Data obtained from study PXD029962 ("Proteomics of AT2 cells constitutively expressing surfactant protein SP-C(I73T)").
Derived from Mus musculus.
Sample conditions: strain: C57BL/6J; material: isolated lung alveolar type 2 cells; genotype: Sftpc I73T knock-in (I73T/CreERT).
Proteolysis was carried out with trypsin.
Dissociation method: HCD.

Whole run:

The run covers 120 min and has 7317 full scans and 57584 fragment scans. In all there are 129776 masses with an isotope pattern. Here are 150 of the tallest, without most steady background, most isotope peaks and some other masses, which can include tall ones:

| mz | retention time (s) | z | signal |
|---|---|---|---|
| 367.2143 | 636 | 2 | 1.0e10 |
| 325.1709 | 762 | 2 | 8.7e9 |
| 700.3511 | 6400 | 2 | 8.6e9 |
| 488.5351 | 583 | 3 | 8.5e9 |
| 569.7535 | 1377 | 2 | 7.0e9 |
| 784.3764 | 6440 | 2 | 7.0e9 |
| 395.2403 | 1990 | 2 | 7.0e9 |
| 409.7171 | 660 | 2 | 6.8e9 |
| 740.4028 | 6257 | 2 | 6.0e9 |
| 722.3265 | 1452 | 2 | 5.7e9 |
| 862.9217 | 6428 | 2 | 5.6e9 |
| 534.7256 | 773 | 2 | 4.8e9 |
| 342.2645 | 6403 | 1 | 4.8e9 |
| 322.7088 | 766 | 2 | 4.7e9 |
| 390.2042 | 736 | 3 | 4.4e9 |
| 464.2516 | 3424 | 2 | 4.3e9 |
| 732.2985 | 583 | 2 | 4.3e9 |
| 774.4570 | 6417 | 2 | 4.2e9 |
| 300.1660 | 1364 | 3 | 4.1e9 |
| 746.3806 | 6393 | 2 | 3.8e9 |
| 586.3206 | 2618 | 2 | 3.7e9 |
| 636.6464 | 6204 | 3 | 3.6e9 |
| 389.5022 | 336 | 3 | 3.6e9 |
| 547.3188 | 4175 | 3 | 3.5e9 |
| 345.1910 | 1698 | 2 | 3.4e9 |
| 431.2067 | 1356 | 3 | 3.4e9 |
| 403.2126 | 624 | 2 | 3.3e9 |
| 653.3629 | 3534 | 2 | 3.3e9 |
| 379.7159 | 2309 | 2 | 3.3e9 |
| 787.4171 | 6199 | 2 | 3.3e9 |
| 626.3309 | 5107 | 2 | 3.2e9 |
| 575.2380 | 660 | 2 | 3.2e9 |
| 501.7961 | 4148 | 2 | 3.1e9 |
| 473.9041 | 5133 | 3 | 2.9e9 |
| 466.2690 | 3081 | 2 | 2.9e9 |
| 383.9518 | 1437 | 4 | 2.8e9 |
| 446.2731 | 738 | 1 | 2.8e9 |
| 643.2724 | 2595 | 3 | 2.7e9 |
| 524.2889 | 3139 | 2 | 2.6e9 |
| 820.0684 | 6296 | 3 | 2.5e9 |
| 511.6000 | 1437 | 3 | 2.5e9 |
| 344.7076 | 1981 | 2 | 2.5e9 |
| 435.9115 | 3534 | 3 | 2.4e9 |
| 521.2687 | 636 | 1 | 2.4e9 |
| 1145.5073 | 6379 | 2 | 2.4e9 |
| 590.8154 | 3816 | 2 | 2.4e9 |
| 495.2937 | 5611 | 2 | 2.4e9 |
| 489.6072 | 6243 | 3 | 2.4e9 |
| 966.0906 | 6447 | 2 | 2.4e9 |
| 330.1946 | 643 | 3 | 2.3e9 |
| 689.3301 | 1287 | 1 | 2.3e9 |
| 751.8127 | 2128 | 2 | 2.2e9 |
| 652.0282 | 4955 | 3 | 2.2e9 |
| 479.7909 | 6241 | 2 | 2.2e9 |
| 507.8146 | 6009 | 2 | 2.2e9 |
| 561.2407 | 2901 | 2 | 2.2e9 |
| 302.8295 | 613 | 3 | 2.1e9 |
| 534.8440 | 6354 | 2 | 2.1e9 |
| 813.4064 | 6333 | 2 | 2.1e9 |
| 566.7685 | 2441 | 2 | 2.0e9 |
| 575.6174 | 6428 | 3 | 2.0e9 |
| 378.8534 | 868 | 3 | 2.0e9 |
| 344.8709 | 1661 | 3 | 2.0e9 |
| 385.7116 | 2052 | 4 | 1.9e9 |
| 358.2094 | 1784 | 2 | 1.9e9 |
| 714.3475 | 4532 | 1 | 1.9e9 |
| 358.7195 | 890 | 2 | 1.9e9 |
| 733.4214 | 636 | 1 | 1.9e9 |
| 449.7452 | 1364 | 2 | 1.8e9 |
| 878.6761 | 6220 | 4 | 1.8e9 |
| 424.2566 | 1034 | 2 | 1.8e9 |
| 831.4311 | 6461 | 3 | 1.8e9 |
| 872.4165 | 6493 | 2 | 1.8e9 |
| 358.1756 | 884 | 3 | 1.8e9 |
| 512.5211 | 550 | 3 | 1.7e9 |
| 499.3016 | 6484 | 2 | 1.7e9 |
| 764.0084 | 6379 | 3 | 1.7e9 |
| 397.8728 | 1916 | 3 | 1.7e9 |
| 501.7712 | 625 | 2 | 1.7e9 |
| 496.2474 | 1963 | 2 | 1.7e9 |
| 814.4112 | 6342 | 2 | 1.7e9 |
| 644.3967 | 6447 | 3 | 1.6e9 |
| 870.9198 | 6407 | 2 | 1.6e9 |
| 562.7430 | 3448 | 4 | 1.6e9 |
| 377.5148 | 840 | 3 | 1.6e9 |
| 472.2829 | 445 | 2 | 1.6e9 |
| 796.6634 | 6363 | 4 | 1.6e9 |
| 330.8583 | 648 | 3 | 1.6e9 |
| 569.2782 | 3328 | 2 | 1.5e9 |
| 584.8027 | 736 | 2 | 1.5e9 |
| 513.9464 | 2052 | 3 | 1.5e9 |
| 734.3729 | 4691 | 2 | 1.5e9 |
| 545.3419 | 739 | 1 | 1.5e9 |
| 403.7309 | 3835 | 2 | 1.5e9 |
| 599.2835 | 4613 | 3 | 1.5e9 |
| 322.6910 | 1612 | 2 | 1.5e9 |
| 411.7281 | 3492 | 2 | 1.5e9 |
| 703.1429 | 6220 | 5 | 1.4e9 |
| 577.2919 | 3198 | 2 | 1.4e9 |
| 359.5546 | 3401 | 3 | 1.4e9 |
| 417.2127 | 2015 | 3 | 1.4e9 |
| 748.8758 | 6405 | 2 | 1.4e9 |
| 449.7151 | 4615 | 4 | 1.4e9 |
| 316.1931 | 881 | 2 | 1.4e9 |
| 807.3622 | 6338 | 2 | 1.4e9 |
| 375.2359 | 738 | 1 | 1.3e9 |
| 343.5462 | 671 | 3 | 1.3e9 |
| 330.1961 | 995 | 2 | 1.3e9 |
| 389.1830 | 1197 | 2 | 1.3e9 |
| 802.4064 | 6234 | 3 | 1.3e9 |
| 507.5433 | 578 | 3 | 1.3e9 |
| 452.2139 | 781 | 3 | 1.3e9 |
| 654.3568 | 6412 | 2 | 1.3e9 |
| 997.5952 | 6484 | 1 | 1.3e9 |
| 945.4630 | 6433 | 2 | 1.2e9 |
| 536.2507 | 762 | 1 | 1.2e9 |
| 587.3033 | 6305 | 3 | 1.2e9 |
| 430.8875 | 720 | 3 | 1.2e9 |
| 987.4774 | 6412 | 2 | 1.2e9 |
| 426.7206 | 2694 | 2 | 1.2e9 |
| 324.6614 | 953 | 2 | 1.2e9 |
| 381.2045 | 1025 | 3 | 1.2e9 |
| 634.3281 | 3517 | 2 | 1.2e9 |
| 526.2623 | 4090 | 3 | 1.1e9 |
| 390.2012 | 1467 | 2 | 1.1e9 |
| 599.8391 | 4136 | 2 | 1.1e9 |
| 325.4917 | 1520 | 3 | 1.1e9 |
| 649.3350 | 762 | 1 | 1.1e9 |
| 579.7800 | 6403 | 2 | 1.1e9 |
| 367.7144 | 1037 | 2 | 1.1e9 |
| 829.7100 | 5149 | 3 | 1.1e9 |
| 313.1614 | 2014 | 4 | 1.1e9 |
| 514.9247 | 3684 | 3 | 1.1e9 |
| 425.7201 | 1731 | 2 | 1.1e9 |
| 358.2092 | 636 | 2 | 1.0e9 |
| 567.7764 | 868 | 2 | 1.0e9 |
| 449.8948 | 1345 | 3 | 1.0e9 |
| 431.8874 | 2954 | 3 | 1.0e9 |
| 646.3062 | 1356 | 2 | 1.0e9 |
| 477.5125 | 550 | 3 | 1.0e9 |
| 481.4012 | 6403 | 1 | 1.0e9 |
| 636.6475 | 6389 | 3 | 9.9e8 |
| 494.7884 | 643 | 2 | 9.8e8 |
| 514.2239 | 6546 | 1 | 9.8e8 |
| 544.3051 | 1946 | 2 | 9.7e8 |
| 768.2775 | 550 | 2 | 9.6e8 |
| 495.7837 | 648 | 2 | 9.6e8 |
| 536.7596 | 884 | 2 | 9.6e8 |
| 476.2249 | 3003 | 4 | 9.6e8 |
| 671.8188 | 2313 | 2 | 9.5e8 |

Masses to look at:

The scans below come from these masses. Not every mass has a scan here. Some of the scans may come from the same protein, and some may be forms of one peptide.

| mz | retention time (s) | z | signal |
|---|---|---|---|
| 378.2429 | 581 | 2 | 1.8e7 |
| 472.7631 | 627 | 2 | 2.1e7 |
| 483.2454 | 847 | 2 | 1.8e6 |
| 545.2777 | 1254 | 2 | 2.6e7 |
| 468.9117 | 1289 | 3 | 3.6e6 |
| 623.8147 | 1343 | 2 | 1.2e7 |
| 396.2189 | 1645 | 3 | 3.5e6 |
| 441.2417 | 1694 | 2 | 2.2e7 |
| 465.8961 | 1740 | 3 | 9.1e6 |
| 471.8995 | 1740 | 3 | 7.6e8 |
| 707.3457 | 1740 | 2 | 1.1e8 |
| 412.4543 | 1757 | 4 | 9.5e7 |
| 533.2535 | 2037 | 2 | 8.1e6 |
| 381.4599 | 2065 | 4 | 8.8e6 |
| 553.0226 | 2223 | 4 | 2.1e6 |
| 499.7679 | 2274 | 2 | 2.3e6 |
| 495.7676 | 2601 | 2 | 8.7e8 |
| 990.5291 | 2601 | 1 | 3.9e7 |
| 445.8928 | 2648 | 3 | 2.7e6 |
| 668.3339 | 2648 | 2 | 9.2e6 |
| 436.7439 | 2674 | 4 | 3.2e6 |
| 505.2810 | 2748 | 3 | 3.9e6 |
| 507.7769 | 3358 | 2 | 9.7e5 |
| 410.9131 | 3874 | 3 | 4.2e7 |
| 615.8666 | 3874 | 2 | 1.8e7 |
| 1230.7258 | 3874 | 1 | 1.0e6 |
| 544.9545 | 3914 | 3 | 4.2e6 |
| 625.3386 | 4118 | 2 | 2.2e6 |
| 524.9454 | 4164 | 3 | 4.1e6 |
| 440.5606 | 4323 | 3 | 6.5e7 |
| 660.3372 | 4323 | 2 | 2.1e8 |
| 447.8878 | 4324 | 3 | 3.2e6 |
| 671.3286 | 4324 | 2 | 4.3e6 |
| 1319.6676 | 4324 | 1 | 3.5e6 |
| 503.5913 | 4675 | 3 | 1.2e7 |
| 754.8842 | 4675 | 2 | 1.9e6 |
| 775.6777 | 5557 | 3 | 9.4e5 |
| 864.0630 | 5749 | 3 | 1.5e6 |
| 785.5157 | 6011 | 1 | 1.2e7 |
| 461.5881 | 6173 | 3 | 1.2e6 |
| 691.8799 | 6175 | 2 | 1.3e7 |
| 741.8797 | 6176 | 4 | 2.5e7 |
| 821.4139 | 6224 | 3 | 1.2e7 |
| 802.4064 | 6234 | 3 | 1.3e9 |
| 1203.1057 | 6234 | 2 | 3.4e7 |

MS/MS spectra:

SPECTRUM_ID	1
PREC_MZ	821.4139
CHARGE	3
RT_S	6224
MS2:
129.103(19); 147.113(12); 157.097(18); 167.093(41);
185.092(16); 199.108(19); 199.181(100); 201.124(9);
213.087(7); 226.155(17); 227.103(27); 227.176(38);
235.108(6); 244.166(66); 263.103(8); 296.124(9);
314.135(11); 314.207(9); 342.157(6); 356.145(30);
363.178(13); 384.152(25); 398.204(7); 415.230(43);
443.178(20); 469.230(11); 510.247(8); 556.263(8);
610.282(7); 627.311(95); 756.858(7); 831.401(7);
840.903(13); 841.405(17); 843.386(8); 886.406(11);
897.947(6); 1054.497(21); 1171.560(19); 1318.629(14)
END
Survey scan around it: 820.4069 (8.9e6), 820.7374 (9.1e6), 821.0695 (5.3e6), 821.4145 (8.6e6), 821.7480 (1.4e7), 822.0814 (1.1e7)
Suggested sequence: LISPEELPAH(+57.02)FGGTLTDPDGNPK [90%]
Protein: SEC14-like 3 (S. cerevisiae) (Sec14l3, Q5SQ27)
Peak annotations: a2 at 199.181, y6 at 627.311, y2 at 244.166, y4 at 415.230, b2 at 227.176, internal PEE at 356.145, internal PE at 227.103, internal PDGN at 384.152, internal SPEE at 443.178, internal PE-CO at 199.108, y12 at 1171.560, y1-H2O at 129.103, internal SP-CO at 157.097, y16++ 13C at 841.405, y2-H2O at 226.155, internal SP at 185.092, y13 at 1318.629, y16++ at 840.903, internal PAH(+57.02) at 363.178, y1 at 147.113, internal SPE at 314.135, internal PEEL at 469.230, b3 at 314.207, internal SPE-H2O at 296.124, internal IS at 201.124, internal PAH(+57.02)F at 510.247, y8 at 843.386, internal DP at 213.087, y6-NH3 at 610.282, y4-NH3 at 398.204, y14++ at 756.858, internal H(+57.02)F at 342.157

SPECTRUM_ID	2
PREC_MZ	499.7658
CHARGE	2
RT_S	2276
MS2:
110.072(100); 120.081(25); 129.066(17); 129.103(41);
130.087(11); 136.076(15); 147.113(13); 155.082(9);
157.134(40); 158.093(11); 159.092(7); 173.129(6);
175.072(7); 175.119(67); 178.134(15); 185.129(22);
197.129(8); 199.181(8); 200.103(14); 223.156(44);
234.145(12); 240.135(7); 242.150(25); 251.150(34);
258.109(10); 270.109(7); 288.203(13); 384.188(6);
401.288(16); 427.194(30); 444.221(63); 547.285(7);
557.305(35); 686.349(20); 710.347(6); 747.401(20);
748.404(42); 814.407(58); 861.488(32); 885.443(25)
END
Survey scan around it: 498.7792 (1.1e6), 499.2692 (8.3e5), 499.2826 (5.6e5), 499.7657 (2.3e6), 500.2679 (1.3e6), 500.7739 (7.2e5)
Suggested sequence: LAGAELPGDR [90%]
Protein: Steryl-sulfatase (Sts, P50427)
Peak annotations: y1 at 175.119, y4 at 444.221, y8 at 814.407, a2 at 157.134, y5 at 557.305, y4-NH3 at 427.194, y9 at 885.443, b3 at 242.150, b2 at 185.129, y6 at 686.349, internal AG at 129.066, internal AGA at 200.103, y1-NH3 at 158.093, internal GAE at 258.109, internal PG at 155.082, internal PGD at 270.109

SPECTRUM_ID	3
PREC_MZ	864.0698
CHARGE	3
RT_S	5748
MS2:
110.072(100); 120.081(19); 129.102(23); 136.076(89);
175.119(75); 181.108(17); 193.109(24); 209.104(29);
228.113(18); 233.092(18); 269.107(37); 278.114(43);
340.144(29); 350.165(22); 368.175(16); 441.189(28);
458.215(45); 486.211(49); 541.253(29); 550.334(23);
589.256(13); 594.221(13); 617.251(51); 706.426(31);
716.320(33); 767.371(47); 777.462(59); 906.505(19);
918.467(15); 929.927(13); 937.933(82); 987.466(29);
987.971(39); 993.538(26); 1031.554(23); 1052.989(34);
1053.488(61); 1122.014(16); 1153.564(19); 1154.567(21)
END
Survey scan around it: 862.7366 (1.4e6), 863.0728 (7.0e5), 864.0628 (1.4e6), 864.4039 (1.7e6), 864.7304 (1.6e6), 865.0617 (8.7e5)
Suggested sequence: YNAHMVPEDGSLTC(+57.02)SEAGVYVLR with a sodium ion in place of a proton (+21.982 Da) (unlocalised) [90%]
Protein: SEC14-like 3 (S. cerevisiae) (Sec14l3, Q5SQ27)
Peak annotations: immonium H at 110.072, immonium Y at 136.076, y17++ at 937.933, y1 at 175.119, y19++ 13C at 1053.488, y7 at 777.462, b5 at 617.251, b4 at 486.211, a4 at 458.215, b2 at 278.114, y18++ 13C at 987.971, internal HM at 269.107, y19++ at 1052.989, b6 at 716.320, y6 at 706.426, internal AHM at 340.144, internal AH at 209.104, y18++ at 987.466, y9 at 993.538, y4 at 550.334, y10 13C at 1154.567, y10 at 1153.564, y8 at 906.505, internal AH-CO at 181.108, internal HMV at 368.175, a5 at 589.256

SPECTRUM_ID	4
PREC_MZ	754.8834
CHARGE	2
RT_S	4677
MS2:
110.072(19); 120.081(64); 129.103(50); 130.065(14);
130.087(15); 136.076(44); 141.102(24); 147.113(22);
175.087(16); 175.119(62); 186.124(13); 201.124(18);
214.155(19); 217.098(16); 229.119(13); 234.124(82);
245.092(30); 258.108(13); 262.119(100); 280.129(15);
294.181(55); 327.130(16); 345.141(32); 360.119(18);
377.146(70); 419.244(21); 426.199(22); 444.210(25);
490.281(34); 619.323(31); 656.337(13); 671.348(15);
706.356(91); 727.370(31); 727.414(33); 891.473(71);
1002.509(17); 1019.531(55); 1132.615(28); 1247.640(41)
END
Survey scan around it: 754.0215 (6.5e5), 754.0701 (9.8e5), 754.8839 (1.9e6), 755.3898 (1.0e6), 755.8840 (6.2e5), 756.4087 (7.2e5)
Suggested sequence: NFDLQK(+57.02)SEAMLR [90%]
Protein: SEC14-like 3 (S. cerevisiae) (Sec14l3, Q5SQ27)
Peak annotations: b2 at 262.119, y6 at 706.356, a2 at 234.124, y7 at 891.473, b3 at 377.146, immonium F at 120.081, y1 at 175.119, y8 at 1019.531, y10 at 1247.640, y4 at 490.281, y5 at 619.323, b2-NH3 at 245.092, y9 at 1132.615, y3 at 419.244, b3-NH3 at 360.119, internal DL-CO at 201.124, y8-NH3 at 1002.509, internal DL at 229.119

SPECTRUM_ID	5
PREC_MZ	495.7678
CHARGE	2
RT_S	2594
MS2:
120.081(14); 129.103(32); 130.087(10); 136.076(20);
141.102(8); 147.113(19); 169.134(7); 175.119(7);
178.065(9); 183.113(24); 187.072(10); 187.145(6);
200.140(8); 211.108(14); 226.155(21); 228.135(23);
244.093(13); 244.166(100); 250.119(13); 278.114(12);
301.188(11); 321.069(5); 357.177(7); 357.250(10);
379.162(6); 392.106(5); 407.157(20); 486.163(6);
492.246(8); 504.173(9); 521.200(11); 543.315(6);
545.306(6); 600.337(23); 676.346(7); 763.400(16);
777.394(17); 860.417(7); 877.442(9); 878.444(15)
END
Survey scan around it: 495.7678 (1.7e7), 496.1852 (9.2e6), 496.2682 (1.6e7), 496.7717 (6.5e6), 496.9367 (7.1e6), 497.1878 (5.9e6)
Suggested sequence: INYGGEIPK [99%]
Protein: SEC14-like 3 (S. cerevisiae) (Sec14l3, Q5SQ27)
Peak annotations: y2 at 244.166, y1-H2O at 129.103, y6 at 600.337, b2 at 228.135, y2-H2O at 226.155, internal YGGE at 407.157, immonium Y at 136.076, y1 at 147.113, y7 at 763.400, b2-NH3 at 211.108, internal NY-CO at 250.119, internal GGE at 244.093, internal NY at 278.114, y1-NH3 at 130.087, internal GE at 187.072, y3 at 357.250, y8 at 877.442, a2 at 200.140, internal GGEI at 357.177, y8-NH3 at 860.417, y5 at 543.315

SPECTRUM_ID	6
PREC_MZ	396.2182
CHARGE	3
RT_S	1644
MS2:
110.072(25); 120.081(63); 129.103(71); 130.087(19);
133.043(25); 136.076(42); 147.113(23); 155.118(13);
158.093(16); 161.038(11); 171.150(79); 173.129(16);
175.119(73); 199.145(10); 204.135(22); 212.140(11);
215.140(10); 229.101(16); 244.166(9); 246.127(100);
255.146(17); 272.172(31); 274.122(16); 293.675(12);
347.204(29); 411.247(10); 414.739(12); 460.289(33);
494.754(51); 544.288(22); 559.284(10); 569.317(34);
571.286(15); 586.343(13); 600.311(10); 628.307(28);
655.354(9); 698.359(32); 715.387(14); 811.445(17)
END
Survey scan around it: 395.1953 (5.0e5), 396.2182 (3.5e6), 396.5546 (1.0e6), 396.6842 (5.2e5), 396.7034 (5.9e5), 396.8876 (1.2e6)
Suggested sequence: VVC(+57.02)LESARPR [99%]
Protein: LEM domain-containing protein 2 (Lemd2, Q6DVA0)
Peak annotations: internal C(+57.02)L-CO at 246.127, a2 at 171.150, y1 at 175.119, y8++ at 494.754, y5-NH3 at 569.317, y6-NH3 at 698.359, y2 at 272.172, immonium C(cam) at 133.043, y9++ at 544.288, y7-NH3 at 811.445, y2-NH3 at 255.146, y1-NH3 at 158.093, internal C(+57.02)L at 274.122, y6 at 715.387, y5 at 586.343, y5++ at 293.675, y7++ at 414.739, y3-NH3 at 411.247, b2 at 199.145

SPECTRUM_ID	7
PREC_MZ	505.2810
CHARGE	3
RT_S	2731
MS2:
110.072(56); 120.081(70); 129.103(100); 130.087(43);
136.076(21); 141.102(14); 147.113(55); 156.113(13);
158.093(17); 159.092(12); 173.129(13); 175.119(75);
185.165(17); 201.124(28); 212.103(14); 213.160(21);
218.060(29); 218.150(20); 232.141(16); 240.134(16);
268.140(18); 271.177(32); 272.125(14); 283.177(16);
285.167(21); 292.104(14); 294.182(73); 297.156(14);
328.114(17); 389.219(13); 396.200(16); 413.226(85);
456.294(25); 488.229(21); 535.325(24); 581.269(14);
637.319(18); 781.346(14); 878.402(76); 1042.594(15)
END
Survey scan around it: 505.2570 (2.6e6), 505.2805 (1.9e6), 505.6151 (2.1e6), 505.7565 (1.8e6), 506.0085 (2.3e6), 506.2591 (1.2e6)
Suggested sequence: VGDLSPK(+57.02)QAETLAK [30%]; alternatively VGDLSPKQAE(+57.02)TLAK [5%]
The fragments leave the site open.
Protein: SEC14-like 3 (S. cerevisiae) (Sec14l3, Q5SQ27), if the peptide is right
Peak annotations for the leading candidate: a2 at 129.103, y1 at 147.113, y1-NH3 at 130.087, y2-NH3 at 201.124, y2 at 218.150, y9 at 1042.594, b3 at 272.125

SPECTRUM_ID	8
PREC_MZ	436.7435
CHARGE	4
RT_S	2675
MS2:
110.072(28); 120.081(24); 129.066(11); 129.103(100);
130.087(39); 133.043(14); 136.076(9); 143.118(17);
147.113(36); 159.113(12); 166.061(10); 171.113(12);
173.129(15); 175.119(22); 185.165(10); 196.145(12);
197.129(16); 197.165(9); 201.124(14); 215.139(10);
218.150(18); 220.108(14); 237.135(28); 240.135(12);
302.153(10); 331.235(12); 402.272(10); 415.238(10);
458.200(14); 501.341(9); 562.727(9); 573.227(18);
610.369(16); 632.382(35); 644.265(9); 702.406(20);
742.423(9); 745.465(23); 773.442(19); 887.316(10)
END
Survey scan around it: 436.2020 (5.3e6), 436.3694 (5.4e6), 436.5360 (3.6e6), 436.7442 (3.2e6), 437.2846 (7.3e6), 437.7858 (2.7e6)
Suggested sequence: QIVLEKEETEELKR [60%]
Protein: X-ray repair cross-complementing protein 6 (Xrcc6, P23475), if the peptide is right
Peak annotations: y1 at 175.119
Probable co-eluting peptide: KLMVALAK (2+), giving y1 at 147.113, y2 at 218.150, y3 at 331.235, y4 at 402.272, y5 at 501.341, y6 at 632.382, y7 at 745.465

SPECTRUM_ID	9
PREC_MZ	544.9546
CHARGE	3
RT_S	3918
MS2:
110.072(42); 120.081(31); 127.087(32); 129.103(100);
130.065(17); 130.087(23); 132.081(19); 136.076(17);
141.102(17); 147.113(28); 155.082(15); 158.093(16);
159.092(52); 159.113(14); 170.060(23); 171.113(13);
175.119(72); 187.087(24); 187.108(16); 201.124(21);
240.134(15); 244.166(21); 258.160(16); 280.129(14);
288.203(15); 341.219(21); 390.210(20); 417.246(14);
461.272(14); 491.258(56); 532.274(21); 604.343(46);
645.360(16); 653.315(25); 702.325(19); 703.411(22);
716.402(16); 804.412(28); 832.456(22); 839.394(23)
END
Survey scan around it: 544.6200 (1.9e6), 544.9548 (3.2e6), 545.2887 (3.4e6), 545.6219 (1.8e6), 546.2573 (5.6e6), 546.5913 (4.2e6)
Suggested sequence: QK(+57.02)AGEMVEVLTSQR [25%]; alternatively QKAGE(+57.02)MVEVLTSQR [20%]; alternatively QKAGEM(+57.02)VEVLTSQR [15%]; alternatively (+57.02)-QKAGEMVEVLTSQR [10%]
The fragments leave the site open.
Protein: SEC14-like 3 (S. cerevisiae) (Sec14l3, Q5SQ27), if the peptide is right
Peak annotations for the leading candidate: y1 at 175.119, y4 at 491.258, y5 at 604.343, y6 at 703.411, y7 at 832.456, y3 at 390.210, b6 at 702.325, y1-NH3 at 158.093

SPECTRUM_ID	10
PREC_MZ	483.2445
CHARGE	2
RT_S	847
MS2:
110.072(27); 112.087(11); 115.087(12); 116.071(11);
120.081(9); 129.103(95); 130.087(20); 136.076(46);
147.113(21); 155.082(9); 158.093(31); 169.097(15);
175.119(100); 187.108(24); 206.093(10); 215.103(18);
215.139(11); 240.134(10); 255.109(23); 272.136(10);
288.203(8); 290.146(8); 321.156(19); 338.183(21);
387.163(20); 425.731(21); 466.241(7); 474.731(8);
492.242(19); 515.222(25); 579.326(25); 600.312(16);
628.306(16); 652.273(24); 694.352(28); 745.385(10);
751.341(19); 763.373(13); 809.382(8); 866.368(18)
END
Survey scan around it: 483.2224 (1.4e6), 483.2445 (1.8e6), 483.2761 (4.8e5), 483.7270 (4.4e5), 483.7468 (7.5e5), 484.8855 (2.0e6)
Suggested sequence: DRDQIYR [99%]
Protein: Transformer-2 protein homolog beta (Tra2b, P62996)
Peak annotations: y1 at 175.119, immonium Y at 136.076, y1-NH3 at 158.093, y5 at 694.352, y4 at 579.326, b4 at 515.222, b2-NH3 at 255.109, y2 at 338.183, y6++ at 425.731, b3 at 387.163, y2-NH3 at 321.156, a5 at 600.312, b5 at 628.306, immonium R-NH3 at 112.087, b2 at 272.136, precursor-NH3++ at 474.731

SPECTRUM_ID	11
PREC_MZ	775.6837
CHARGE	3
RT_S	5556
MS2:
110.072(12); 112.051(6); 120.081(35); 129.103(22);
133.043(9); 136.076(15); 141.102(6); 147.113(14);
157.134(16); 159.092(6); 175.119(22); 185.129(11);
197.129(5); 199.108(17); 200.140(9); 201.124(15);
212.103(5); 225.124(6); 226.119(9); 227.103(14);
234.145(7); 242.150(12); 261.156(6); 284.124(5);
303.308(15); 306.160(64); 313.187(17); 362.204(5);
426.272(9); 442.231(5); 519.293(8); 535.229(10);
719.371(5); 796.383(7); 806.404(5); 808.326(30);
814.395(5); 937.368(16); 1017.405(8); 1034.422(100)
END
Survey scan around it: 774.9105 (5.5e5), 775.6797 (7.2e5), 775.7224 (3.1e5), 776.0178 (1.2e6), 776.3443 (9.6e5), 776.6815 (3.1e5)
Suggested sequence: ALQLEDGSFC(+57.02)AVPEGSENDMR [90%]
Protein: Geranylgeranyl transferase type-1 subunit beta (Pggt1b, Q8BUY9)
Peak annotations: y9 at 1034.422, y2 at 306.160, immonium F at 120.081, y7 at 808.326, y1 at 175.119, internal PE-CO at 199.108, b3 at 313.187, y8 at 937.368, a2 at 157.134, internal PE at 227.103, internal LQ at 242.150, b2 at 185.129, y4 at 535.229, immonium C(cam) at 133.043, b4 at 426.272, y9-NH3 at 1017.405, b8-H2O at 796.383, b8 at 814.395, internal PEG at 284.124, internal VP at 197.129

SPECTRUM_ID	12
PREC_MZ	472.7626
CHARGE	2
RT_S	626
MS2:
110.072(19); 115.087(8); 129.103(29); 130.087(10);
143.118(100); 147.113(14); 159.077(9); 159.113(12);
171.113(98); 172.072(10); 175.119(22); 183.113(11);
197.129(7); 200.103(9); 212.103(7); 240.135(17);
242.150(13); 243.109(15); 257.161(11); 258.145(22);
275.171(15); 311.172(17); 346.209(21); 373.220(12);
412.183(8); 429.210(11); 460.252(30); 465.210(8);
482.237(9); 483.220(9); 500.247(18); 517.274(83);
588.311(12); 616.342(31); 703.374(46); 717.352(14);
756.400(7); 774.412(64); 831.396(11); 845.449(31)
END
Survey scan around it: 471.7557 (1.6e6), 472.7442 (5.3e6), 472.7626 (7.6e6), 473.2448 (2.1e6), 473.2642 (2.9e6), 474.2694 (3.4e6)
Suggested sequence: VAASVGNAQK [99%]
Protein: PDZ and LIM domain protein 1 (Pdlim1, O70400)
Peak annotations: a2 at 143.118, b2 at 171.113, y5 at 517.274, y8 at 774.412, y7 at 703.374, y6 at 616.342, y9 at 845.449, y4 at 460.252, y1-H2O at 129.103, y2-NH3 at 258.145, y3 at 346.209, y5-NH3 at 500.247, b4-H2O at 311.172, y2 at 275.171, internal GNA at 243.109, y1 at 147.113, b3 at 242.150, y2-H2O at 257.161, y1-NH3 at 130.087, internal GN at 172.072, internal AS at 159.077, internal AQ at 200.103, y8-H2O at 756.400

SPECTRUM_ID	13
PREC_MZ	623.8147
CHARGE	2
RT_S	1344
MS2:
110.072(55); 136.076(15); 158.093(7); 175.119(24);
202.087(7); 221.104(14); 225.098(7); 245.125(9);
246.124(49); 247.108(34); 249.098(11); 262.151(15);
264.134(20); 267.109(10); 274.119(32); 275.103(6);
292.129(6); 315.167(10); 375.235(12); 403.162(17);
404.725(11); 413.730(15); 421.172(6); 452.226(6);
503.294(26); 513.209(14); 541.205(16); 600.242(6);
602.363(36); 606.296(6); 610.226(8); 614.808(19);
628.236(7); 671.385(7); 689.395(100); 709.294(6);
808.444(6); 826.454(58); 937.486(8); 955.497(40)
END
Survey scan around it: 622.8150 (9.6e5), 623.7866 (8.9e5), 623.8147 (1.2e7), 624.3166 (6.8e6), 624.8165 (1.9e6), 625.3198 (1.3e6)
Suggested sequence: QYEHSVQISR [99%]
Protein: SEC14-like 3 (S. cerevisiae) (Sec14l3, Q5SQ27)
Peak annotations: y6 at 689.395, y7 at 826.454, immonium H at 110.072, y8 at 955.497, y5 at 602.363, b2-H2O at 274.119, y4 at 503.294, y1 at 175.119, a2 at 264.134, precursor-H2O++ at 614.808, b3-H2O at 403.162, b4-NH3 at 541.205, immonium Y at 136.076, y7++ at 413.730, y2 at 262.151, y3 at 375.235, y7-H2O++ at 404.725, internal EH-H2O at 249.098, internal EH at 267.109, internal SVQ at 315.167, y2-NH3 at 245.125, y8-H2O at 937.486, internal HS at 225.098, y6-H2O at 671.385, y1-NH3 at 158.093, b5-NH3 at 628.236, y7-H2O at 808.444, internal HSVQ at 452.226, b3 at 421.172, b2-NH3 at 275.103, b2 at 292.129

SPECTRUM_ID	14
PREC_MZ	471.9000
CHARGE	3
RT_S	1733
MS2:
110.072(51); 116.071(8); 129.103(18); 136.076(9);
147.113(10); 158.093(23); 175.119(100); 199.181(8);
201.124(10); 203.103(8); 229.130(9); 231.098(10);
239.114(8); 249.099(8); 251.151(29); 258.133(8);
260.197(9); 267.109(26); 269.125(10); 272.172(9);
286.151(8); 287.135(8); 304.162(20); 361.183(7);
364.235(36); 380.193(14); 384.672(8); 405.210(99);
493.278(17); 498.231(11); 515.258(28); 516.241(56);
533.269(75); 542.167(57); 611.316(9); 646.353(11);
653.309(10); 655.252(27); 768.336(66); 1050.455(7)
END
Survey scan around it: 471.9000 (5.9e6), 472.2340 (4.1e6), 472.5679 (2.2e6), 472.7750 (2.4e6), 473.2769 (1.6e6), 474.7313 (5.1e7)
Suggested sequence: ILHEC(+57.02)DLQTER [99%]
Protein: SEC14-like 3 (S. cerevisiae) (Sec14l3, Q5SQ27)
Peak annotations: y1 at 175.119, y3 at 405.210, y4 at 533.269, b6 at 768.336, internal HEC(+57.02)D at 542.167, y4-NH3 at 516.241, immonium H at 110.072, b3 at 364.235, internal LH at 251.151, y4-H2O at 515.258, internal HE at 267.109, y1-NH3 at 158.093, y2 at 304.162, b4 at 493.278, internal LHE at 380.193, y5 at 646.353, internal TE at 231.098, b5 at 653.309, y2-NH3 at 287.135, internal HE-H2O at 249.099, internal HE-CO at 239.114, b6++ at 384.672, y2-H2O at 286.151, internal TE-CO at 203.103, a2 at 199.181, y4-H2O++ at 258.133, y8 at 1050.455

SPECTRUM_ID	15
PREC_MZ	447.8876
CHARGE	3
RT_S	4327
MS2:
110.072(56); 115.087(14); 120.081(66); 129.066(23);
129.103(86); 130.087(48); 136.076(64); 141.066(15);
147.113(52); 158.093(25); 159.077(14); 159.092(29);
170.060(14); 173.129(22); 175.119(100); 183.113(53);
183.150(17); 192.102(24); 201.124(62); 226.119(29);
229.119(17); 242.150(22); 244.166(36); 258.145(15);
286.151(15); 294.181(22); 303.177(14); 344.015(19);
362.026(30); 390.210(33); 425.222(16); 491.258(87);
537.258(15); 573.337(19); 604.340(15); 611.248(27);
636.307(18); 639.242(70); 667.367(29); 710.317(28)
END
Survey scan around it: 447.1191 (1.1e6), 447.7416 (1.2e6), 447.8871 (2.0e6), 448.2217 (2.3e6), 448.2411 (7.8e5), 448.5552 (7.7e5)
Suggested sequence: AGEMVEVLTSQR, carrying a sodium ion in place of a proton (+21.982 Da) at an undetermined site [90%]
Protein: SEC14-like 3 (S. cerevisiae) (Sec14l3, Q5SQ27)
Peak annotations: y1 at 175.119, y4 at 491.258, b6 at 639.242, y3 at 390.210, a6 at 611.248, y1-NH3 at 158.093, b2 at 129.066, y2-NH3 at 286.151, y5 at 604.340, y2 at 303.177

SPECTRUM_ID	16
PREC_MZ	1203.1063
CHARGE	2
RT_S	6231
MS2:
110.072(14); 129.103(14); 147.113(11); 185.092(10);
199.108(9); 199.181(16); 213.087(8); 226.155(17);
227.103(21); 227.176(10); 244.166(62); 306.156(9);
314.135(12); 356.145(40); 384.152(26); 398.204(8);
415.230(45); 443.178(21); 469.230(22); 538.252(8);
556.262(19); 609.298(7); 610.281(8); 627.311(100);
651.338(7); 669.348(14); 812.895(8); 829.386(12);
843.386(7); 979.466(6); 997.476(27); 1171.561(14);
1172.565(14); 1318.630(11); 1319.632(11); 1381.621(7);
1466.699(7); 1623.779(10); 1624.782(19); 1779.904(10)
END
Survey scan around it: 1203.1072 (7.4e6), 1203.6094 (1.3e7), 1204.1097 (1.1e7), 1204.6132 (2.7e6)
Relative to scan 1, this peptide measures about 57.02 Da lighter. Recurring here: scan 1's b2, y1, y2, y4, y6, y8, y12 and y13.
Suggested sequence: LISPEELPAHFGGTLTDPDGNPK [90%]
Protein: SEC14-like 3 (S. cerevisiae) (Sec14l3, Q5SQ27)
Peak annotations: y6 at 627.311, y2 at 244.166, y4 at 415.230, internal PEE at 356.145, internal PDGN at 384.152, internal PEEL at 469.230, internal PE at 227.103, internal SPEE at 443.178, y16 13C at 1624.782, y2-H2O at 226.155, a2 at 199.181, y12 13C at 1172.565, immonium H at 110.072, y12 at 1171.561, y1-H2O at 129.103, b6 at 669.348, internal SPE at 314.135, y13 13C at 1319.632, y1 at 147.113, y13 at 1318.630, y16 at 1623.779, internal SP at 185.092, b2 at 227.176, internal PAH at 306.156, internal PE-CO at 199.108, y4-NH3 at 398.204, y6-NH3 at 610.281, internal DP at 213.087, y8 at 843.386, b6-H2O at 651.338, y6-H2O at 609.298

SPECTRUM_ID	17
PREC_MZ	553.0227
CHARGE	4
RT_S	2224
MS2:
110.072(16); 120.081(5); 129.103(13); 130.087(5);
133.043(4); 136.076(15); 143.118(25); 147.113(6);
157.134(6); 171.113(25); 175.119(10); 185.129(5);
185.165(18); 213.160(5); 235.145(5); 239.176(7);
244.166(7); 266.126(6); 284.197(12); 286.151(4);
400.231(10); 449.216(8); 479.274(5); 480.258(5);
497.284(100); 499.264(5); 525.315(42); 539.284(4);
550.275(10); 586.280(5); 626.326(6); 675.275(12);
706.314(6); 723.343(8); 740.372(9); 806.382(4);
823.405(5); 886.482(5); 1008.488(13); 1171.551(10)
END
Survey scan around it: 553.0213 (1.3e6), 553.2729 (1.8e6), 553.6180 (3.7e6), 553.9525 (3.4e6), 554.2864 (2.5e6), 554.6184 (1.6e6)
Suggested sequence: GAHVNAVNQNGC(+57.02)TPLHYAASK [90%]
Protein: 26S proteasome non-ATPase regulatory subunit 10 (Psmd10, Q9Z2X2)
Peak annotations: immonium H at 110.072, immonium Y at 136.076, y1-H2O at 129.103, b6 at 550.275, b3 at 266.126, y1 at 147.113, y1-NH3 at 130.087, y8 at 886.482, y5 at 539.284, immonium C(cam) at 133.043

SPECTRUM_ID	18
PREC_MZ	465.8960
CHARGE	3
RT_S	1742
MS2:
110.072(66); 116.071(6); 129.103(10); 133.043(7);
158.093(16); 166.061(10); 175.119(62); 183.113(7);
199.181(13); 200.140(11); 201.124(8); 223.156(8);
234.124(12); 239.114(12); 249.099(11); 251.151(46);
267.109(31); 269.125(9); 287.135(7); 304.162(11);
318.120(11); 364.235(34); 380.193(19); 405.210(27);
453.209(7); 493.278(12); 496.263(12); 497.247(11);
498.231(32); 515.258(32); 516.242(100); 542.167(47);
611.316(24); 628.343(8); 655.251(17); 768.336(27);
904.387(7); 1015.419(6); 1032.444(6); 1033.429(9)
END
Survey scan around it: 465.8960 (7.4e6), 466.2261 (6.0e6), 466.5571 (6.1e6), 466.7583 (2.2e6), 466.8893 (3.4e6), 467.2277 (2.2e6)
Suggested sequence: ILHEC(+57.02)DLQT(-18.01)ER [40%]; alternatively IHLEC(+57.02)DLQT(-18.01)ER [5%]
Two adjacent residues could be the other way round.
Protein: SEC14-like 3 (S. cerevisiae) (Sec14l3, Q5SQ27), if the peptide is right
Peak annotations for the leading candidate: immonium H at 110.072, y1 at 175.119, internal HEC(+57.02)D at 542.167, internal LH at 251.151, b3 at 364.235, y4 at 515.258, y4-NH3 at 498.231, internal HE at 267.109, b6 at 768.336, y5-NH3 at 611.316, internal LHE at 380.193, y1-NH3 at 158.093, a2 at 199.181, b4 at 493.278, internal HE-CO at 239.114, y2 at 304.162, y4-H2O at 497.247, internal HE-H2O at 249.099, y5 at 628.343, internal LH-CO at 223.156, y2-NH3 at 287.135, immonium C(cam) at 133.043, y8-NH3 at 1015.419, y8 at 1032.444

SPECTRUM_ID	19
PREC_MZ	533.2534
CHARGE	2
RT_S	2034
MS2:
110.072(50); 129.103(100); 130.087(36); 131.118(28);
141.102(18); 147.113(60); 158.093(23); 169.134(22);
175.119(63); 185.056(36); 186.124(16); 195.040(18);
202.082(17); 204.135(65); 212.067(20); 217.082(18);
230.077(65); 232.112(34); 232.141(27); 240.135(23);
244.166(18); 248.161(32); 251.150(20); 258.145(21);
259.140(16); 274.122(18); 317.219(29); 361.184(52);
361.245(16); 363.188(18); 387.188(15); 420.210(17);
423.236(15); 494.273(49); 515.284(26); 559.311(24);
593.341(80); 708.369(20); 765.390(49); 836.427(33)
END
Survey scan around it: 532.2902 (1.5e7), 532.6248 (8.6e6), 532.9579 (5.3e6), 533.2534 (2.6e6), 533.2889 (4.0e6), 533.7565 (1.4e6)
Suggested sequence: DNAGDVAFTR [99%]
Protein: Lactotransferrin (Ltf, P08071)
Peak annotations: y5 at 593.341, b2 at 230.077, y1 at 175.119, y4 at 494.273, y7 at 765.390, y8 at 836.427, y1-NH3 at 158.093, y6 at 708.369, b2-H2O at 212.067, a2 at 202.082, y2-NH3 at 259.140, y3 at 423.236

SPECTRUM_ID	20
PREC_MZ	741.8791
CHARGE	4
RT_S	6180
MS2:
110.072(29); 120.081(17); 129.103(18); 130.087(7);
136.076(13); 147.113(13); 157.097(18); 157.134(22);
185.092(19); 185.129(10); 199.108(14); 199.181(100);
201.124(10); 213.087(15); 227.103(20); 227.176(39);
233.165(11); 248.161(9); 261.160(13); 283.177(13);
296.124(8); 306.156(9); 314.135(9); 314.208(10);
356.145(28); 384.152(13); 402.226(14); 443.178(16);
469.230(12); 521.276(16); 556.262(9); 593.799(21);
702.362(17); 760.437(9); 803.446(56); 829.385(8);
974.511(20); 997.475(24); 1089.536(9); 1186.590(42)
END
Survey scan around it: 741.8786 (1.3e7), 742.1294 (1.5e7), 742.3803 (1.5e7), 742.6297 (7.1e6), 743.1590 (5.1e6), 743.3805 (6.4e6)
Suggested sequence: LISPEELPAHFGGTLTDPDGNPK(+57.02)C(+57.02)LTK [40%]
Protein: SEC14-like 3 (S. cerevisiae) (Sec14l3, Q5SQ27), if the peptide is right
Peak annotations: a2 at 199.181, y6 at 803.446, y10 at 1186.590, b2 at 227.176, immonium H at 110.072, internal PEE at 356.145, y10++ at 593.799, internal PE at 227.103, y8 at 974.511, internal SP at 185.092, internal SP-CO at 157.097, y1-H2O at 129.103, immonium F at 120.081, y4 at 521.276, internal SPEE at 443.178, internal DP at 213.087, y6++ at 402.226, internal PE-CO at 199.108, internal PK(+57.02) at 283.177, internal PDGN at 384.152, y1 at 147.113, internal PEEL at 469.230, internal IS at 201.124, b3 at 314.208, y9 at 1089.536, internal SPE at 314.135, internal PAH at 306.156, y2 at 248.161, internal SPE-H2O at 296.124, y1-NH3 at 130.087

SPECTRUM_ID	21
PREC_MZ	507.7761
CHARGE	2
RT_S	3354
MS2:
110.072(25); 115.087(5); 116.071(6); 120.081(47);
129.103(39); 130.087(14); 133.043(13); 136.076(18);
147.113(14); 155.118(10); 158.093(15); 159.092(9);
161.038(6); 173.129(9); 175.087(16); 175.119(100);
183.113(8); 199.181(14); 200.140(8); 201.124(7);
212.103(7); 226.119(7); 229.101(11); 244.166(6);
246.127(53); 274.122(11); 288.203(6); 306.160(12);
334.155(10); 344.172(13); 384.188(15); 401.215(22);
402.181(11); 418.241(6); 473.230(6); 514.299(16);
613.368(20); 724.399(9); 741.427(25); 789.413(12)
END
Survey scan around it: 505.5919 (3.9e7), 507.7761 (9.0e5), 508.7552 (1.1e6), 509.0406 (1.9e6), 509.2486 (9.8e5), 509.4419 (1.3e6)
Suggested sequence: C(+57.02)LQVLPER [99%]
Protein: Geranylgeranyl transferase type-1 subunit beta (Pggt1b, Q8BUY9)
Peak annotations: y1 at 175.119, a2 at 246.127, y6 at 741.427, y3 at 401.215, y5 at 613.368, y4 at 514.299, y3-NH3 at 384.188, y1-NH3 at 158.093, a1 at 133.043, b3 at 402.181, b2 at 274.122, y6-NH3 at 724.399

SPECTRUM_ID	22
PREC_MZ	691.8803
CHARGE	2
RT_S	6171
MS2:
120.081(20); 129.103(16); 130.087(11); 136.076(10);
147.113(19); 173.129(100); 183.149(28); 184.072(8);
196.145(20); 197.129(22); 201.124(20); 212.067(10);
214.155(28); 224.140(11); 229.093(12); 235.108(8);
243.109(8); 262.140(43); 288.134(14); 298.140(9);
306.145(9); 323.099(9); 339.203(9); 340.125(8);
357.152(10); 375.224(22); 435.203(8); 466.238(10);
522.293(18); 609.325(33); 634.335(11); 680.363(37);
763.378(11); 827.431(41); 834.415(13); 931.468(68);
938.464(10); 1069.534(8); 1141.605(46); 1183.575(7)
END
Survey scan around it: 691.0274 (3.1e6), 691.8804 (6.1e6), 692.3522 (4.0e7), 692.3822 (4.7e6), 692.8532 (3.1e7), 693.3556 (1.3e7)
Suggested sequence: QLPIPAELSC(+57.02)VR [99%]
Protein: Chloride intracellular channel protein 3 (Clic3, Q9D7P7)
Peak annotations: y8 at 931.468, y10 at 1141.605, a2 at 214.155, y7 at 834.415, y6 at 763.378, y5 at 634.335, b2-H2O at 224.140, y8++ at 466.238, b3 at 339.203, internal PAE at 298.140

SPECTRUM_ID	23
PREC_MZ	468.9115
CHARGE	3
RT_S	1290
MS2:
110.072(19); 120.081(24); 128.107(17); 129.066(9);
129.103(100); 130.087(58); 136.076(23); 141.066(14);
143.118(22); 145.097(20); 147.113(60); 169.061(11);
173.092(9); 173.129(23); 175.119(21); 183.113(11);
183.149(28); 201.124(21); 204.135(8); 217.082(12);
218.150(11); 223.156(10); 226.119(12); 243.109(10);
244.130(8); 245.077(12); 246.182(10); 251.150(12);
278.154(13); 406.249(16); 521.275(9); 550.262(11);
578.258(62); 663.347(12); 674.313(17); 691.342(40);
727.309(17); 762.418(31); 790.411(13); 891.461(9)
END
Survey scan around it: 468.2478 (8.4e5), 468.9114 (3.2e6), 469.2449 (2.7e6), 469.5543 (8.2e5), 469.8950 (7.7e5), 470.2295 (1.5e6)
Suggested sequence: VTANQEQIDKMK [99%]
Protein: X-ray repair cross-complementing protein 6 (Xrcc6, P23475)
Peak annotations: y1-H2O at 129.103, y1 at 147.113, y1-NH3 at 130.087, y6 at 762.418, a2 at 173.129, b2 at 201.124, y3 at 406.249, y2 at 278.154, b2-H2O at 183.113, y4 at 521.275, y7 at 891.461

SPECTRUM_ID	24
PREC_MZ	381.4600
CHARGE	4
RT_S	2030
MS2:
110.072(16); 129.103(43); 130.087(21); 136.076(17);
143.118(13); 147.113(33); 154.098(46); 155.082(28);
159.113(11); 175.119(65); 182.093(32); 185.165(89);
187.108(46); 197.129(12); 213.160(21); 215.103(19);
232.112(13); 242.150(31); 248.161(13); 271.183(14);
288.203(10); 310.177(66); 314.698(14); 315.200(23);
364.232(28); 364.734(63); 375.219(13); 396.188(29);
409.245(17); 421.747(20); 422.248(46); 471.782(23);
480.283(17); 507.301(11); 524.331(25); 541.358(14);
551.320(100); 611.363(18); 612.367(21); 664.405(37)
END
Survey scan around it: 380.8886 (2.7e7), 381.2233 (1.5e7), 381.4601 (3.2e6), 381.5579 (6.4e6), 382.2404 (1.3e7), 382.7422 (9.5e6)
Suggested sequence: unidentified

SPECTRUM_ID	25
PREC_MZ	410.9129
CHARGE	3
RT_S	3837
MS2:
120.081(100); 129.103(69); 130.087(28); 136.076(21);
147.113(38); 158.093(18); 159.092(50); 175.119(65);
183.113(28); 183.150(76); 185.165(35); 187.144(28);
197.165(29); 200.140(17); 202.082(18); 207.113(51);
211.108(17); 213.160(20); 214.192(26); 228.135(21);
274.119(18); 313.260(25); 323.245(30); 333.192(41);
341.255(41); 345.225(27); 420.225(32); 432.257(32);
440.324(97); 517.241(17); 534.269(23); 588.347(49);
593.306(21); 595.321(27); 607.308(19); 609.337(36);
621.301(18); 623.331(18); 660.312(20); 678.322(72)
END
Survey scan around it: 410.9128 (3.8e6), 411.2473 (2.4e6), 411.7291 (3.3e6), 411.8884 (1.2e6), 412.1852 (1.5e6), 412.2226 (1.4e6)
Suggested sequence: KIVVLGSNSWK [99%]
Protein: SEC14-like 3 (S. cerevisiae) (Sec14l3, Q5SQ27)
Peak annotations: b4 at 440.324, y6 at 678.322, y1-H2O at 129.103, immonium W at 159.092, b3 at 341.255, y2 at 333.192, y1 at 147.113, y3 at 420.225, b3-H2O at 323.245, y1-NH3 at 130.087, a2 at 214.192, a3 at 313.260, y4 at 534.269, y6-H2O at 660.312, y5 at 621.301, y4-NH3 at 517.241

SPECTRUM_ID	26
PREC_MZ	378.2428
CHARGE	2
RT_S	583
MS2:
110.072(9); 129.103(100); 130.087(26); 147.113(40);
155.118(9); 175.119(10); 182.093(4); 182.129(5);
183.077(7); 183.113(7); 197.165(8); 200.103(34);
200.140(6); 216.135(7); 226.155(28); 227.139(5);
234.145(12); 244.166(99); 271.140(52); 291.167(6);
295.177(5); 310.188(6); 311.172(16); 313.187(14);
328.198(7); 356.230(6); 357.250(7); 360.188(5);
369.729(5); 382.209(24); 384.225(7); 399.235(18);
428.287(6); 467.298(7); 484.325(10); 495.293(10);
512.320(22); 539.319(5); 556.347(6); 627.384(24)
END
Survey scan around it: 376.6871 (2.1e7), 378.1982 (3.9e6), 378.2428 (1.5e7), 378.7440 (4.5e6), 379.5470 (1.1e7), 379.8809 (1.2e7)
Suggested sequence: KAQALPK [99%]
Protein: Adenosine kinase (Adk, P55264)
Peak annotations: y1-H2O at 129.103, y2 at 244.166, internal AQA at 271.140, y1 at 147.113, internal AQ at 200.103, y2-H2O at 226.155, y1-NH3 at 130.087, b4-NH3 at 382.209, y6 at 627.384, b5 at 512.320, b4 at 399.235, b3-NH3 at 311.172, internal QAL at 313.187, a5 at 484.325, b5-NH3 at 495.293, b2-NH3 at 183.113, b3 at 328.198, y3 at 357.250, internal AQAL at 384.225, b3-H2O at 310.188, y5 at 556.347, b2 at 200.140, y4 at 428.287, y5-NH3 at 539.319, b2-H2O at 182.129, precursor-NH3++ at 369.729, y2-NH3 at 227.139

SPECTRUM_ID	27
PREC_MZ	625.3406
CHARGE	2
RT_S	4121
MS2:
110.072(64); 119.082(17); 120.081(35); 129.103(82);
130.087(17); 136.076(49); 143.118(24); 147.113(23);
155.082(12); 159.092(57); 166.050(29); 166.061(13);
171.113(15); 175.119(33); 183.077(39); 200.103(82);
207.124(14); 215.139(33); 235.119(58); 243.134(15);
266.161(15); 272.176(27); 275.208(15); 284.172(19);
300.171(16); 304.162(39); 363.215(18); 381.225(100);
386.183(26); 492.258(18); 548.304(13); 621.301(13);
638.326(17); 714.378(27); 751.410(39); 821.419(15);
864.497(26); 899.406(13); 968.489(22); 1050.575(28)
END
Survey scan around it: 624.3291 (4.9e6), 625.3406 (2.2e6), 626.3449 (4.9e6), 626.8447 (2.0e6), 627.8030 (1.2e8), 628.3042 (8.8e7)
Suggested sequence: AQWLIQEPHK [99%]
Protein: Adenosine kinase (Adk, P55264)
Peak annotations: y3 at 381.225, b2 at 200.103, y1-H2O at 129.103, immonium H at 110.072, internal PH at 235.119, immonium W at 159.092, b2-NH3 at 183.077, y6 at 751.410, y8 at 1050.575, internal WL-CO at 272.176, b3 at 386.183, y7 at 864.497, y1 at 147.113, y2 at 284.172, y3-H2O at 363.215, y4-H2O at 492.258, y5 at 638.326, y1-NH3 at 130.087, internal WL at 300.171, y2-H2O at 266.161, internal PH-CO at 207.124, y5-NH3 at 621.301

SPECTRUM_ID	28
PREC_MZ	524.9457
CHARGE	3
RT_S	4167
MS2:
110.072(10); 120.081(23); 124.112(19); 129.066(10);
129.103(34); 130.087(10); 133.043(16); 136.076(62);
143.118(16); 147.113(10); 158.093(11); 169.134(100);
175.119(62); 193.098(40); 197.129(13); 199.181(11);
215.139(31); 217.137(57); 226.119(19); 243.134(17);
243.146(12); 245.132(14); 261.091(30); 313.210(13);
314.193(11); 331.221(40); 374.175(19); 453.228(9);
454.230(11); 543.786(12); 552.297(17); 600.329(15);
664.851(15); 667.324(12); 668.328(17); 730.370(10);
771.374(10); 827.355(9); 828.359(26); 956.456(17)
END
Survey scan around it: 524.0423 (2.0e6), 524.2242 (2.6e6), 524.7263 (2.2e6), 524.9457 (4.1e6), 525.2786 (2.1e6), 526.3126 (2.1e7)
Suggested sequence: IMELLGQNEVDRR [99%]
Protein: Uridine-cytidine kinase 1 (Uck1, P52623)
Peak annotations: y1 at 175.119, a2 at 217.137, y2 at 331.221, b3 at 374.175, y8-NH3 at 956.456, y11++ at 664.851, y10++ at 600.329, b2 at 245.132, y2-H2O at 313.210, y9++ at 543.786, y2-NH3 at 314.193, y1-NH3 at 158.093, y6-NH3 at 771.374, y12++ at 730.370

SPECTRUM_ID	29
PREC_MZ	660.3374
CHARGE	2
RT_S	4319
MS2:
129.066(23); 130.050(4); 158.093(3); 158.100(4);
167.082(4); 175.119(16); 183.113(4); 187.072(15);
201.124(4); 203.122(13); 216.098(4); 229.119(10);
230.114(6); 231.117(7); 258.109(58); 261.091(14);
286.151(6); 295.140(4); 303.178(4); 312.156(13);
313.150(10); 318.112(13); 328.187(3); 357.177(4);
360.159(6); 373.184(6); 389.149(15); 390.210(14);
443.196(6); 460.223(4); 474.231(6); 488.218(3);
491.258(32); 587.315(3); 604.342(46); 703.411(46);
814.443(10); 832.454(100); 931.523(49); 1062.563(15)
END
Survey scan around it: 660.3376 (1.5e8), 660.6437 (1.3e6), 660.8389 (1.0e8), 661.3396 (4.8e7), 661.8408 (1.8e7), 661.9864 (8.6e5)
Against scan 15, the neutral mass is about 21.98 Da lighter. The peaks in common include scan 15's b2, y1, y2, y3, y4 and y5.
Suggested sequence: AGEMVEVLTSQR [99%]
Protein: SEC14-like 3 (S. cerevisiae) (Sec14l3, Q5SQ27)
Peak annotations: y7 at 832.454, b3 at 258.109, y8 at 931.523, y5 at 604.342, y6 at 703.411, y4 at 491.258, b2 at 129.066, y1 at 175.119, b4 at 389.149, y9 at 1062.563, internal GE at 187.072, y3 at 390.210, internal EM at 261.091, internal MV-CO at 203.122, internal GEM at 318.112, y7-H2O at 814.443, internal VE at 229.119, internal MV at 231.117, y4-NH3 at 474.231, y3-NH3 at 373.184, internal EMV at 360.159, y2-NH3 at 286.151, a3 at 230.114, y2 at 303.178, internal VE-CO at 201.124, a5 at 460.223, internal SQ at 216.098, y5-NH3 at 587.315, y1-NH3 at 158.093, internal VEV at 328.187, b5 at 488.218

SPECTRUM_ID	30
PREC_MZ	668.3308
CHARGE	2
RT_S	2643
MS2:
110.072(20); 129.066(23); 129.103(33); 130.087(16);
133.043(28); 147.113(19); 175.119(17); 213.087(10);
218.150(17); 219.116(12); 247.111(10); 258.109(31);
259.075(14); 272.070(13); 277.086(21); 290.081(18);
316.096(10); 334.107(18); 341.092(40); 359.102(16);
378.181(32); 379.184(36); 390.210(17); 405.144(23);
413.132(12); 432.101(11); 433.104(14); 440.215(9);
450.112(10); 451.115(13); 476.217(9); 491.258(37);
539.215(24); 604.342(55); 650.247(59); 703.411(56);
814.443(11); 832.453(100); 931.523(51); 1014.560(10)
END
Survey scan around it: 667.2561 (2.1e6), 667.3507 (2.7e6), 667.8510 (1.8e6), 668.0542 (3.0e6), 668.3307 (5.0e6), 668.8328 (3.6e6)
Compared with scan 29, the neutral mass is about 15.99 Da heavier. Shared peaks include scan 29's b3, y1, y3, y4, y5, y6, y7 and y8. Moved by the same mass: scan 29's b4 to 405.144.
Suggested sequence: AGEM(+15.99)VEVLTSQR [90%]
Protein: SEC14-like 3 (S. cerevisiae) (Sec14l3, Q5SQ27)
Peak annotations: y7 at 832.453, y6 at 703.411, y5 at 604.342, y8 at 931.523, y4 at 491.258, b3 at 258.109, b2 at 129.066, b4 at 405.144, internal EM(+15.99) at 277.086, internal GEM(+15.99) at 334.107, y3 at 390.210, y1 at 175.119, internal EM(+15.99)-H2O at 259.075, internal M(+15.99)V-CO at 219.116, y7-H2O at 814.443, y9-CH4SO at 1014.560, internal GEM(+15.99)-H2O at 316.096, internal M(+15.99)V at 247.111, b5-CH4SO at 440.215

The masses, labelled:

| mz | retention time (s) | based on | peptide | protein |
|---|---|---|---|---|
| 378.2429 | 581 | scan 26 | KAQALPK | Adk |
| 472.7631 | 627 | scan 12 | VAASVGNAQK | Pdlim1 |
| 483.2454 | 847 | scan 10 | DRDQIYR | Tra2b |
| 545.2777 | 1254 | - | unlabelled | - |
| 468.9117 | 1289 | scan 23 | VTANQEQIDKMK | Xrcc6 |
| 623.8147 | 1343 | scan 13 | QYEHSVQISR | Sec14l3 |
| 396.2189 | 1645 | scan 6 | VVC(+57.02)LESARPR | Lemd2 |
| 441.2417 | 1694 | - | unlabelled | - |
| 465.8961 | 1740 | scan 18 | ILHEC(+57.02)DLQT(-18.01)ER (only a guess) | Sec14l3, if the peptide is right |
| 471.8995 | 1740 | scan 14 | ILHEC(+57.02)DLQTER | Sec14l3 |
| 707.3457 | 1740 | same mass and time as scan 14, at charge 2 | ILHEC(+57.02)DLQTER | Sec14l3 |
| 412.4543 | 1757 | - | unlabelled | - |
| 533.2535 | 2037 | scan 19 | DNAGDVAFTR | Ltf |
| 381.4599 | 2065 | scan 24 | unlabelled | - |
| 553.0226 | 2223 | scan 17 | GAHVNAVNQNGC(+57.02)TPLHYAASK | Psmd10 |
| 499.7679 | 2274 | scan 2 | LAGAELPGDR | Sts |
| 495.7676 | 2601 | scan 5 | INYGGEIPK | Sec14l3 |
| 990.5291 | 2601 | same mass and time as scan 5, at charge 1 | INYGGEIPK | Sec14l3 |
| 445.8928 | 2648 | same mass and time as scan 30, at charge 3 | AGEM(+15.99)VEVLTSQR | Sec14l3 |
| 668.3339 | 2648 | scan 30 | AGEM(+15.99)VEVLTSQR | Sec14l3 |
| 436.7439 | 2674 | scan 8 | QIVLEKEETEELKR (uncertain) | Xrcc6, if the peptide is right |
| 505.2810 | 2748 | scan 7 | VGDLSPK(+57.02)QAETLAK (only a guess) | Sec14l3, if the peptide is right |
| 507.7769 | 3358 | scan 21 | C(+57.02)LQVLPER | Pggt1b |
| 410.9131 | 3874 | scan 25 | KIVVLGSNSWK | Sec14l3 |
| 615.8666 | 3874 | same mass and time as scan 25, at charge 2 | KIVVLGSNSWK | Sec14l3 |
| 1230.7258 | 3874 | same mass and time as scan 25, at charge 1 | KIVVLGSNSWK | Sec14l3 |
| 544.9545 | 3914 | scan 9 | QK(+57.02)AGEMVEVLTSQR (only a guess) | Sec14l3, if the peptide is right |
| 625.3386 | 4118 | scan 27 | AQWLIQEPHK | Adk |
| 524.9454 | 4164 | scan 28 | IMELLGQNEVDRR | Uck1 |
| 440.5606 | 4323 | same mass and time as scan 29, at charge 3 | AGEMVEVLTSQR | Sec14l3 |
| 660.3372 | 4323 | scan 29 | AGEMVEVLTSQR | Sec14l3 |
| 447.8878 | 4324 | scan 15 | AGEMVEVLTSQR + a sodium ion in place of a proton (+21.982 Da) (site open) | Sec14l3 |
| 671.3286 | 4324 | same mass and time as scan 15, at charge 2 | AGEMVEVLTSQR, carrying a sodium ion in place of a proton (+21.982 Da) at an undetermined site | Sec14l3 |
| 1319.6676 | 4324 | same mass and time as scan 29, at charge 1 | AGEMVEVLTSQR | Sec14l3 |
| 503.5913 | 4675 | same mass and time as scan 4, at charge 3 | NFDLQK(+57.02)SEAMLR | Sec14l3 |
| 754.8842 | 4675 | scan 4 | NFDLQK(+57.02)SEAMLR | Sec14l3 |
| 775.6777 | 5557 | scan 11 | ALQLEDGSFC(+57.02)AVPEGSENDMR | Pggt1b |
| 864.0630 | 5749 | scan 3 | YNAHMVPEDGSLTC(+57.02)SEAGVYVLR with a sodium ion in place of a proton (+21.982 Da) (unlocalised) | Sec14l3 |
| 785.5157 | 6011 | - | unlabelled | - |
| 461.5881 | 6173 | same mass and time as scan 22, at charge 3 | QLPIPAELSC(+57.02)VR | Clic3 |
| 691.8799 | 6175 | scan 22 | QLPIPAELSC(+57.02)VR | Clic3 |
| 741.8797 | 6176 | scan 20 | LISPEELPAHFGGTLTDPDGNPK(+57.02)C(+57.02)LTK (only a guess) | Sec14l3, if the peptide is right |
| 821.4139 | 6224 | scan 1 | LISPEELPAH(+57.02)FGGTLTDPDGNPK | Sec14l3 |
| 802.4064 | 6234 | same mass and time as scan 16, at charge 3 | LISPEELPAHFGGTLTDPDGNPK | Sec14l3 |
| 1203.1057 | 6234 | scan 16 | LISPEELPAHFGGTLTDPDGNPK | Sec14l3 |

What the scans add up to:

- Scans 1, 3, 4, 5, 13, 14, 15, 16, 25, 29 and 30: 8 peptides of SEC14-like 3 (S. cerevisiae) (Sec14l3, Q5SQ27). These scans cover residues 46-57, 131-141, 216-226, 232-254, 259-267, 278-287 and 331-365 of its 401 residues. Scans 7, 9, 18 and 20 may belong here too.
- Scans 11 and 21: 2 peptides of Geranylgeranyl transferase type-1 subunit beta (Pggt1b, Q8BUY9). These scans cover residues 32-39 and 153-173 of its 377 residues.
- Scans 26 and 27: 2 peptides of Adenosine kinase (Adk, P55264). These scans cover residues 89-98 and 263-269 of its 361 residues.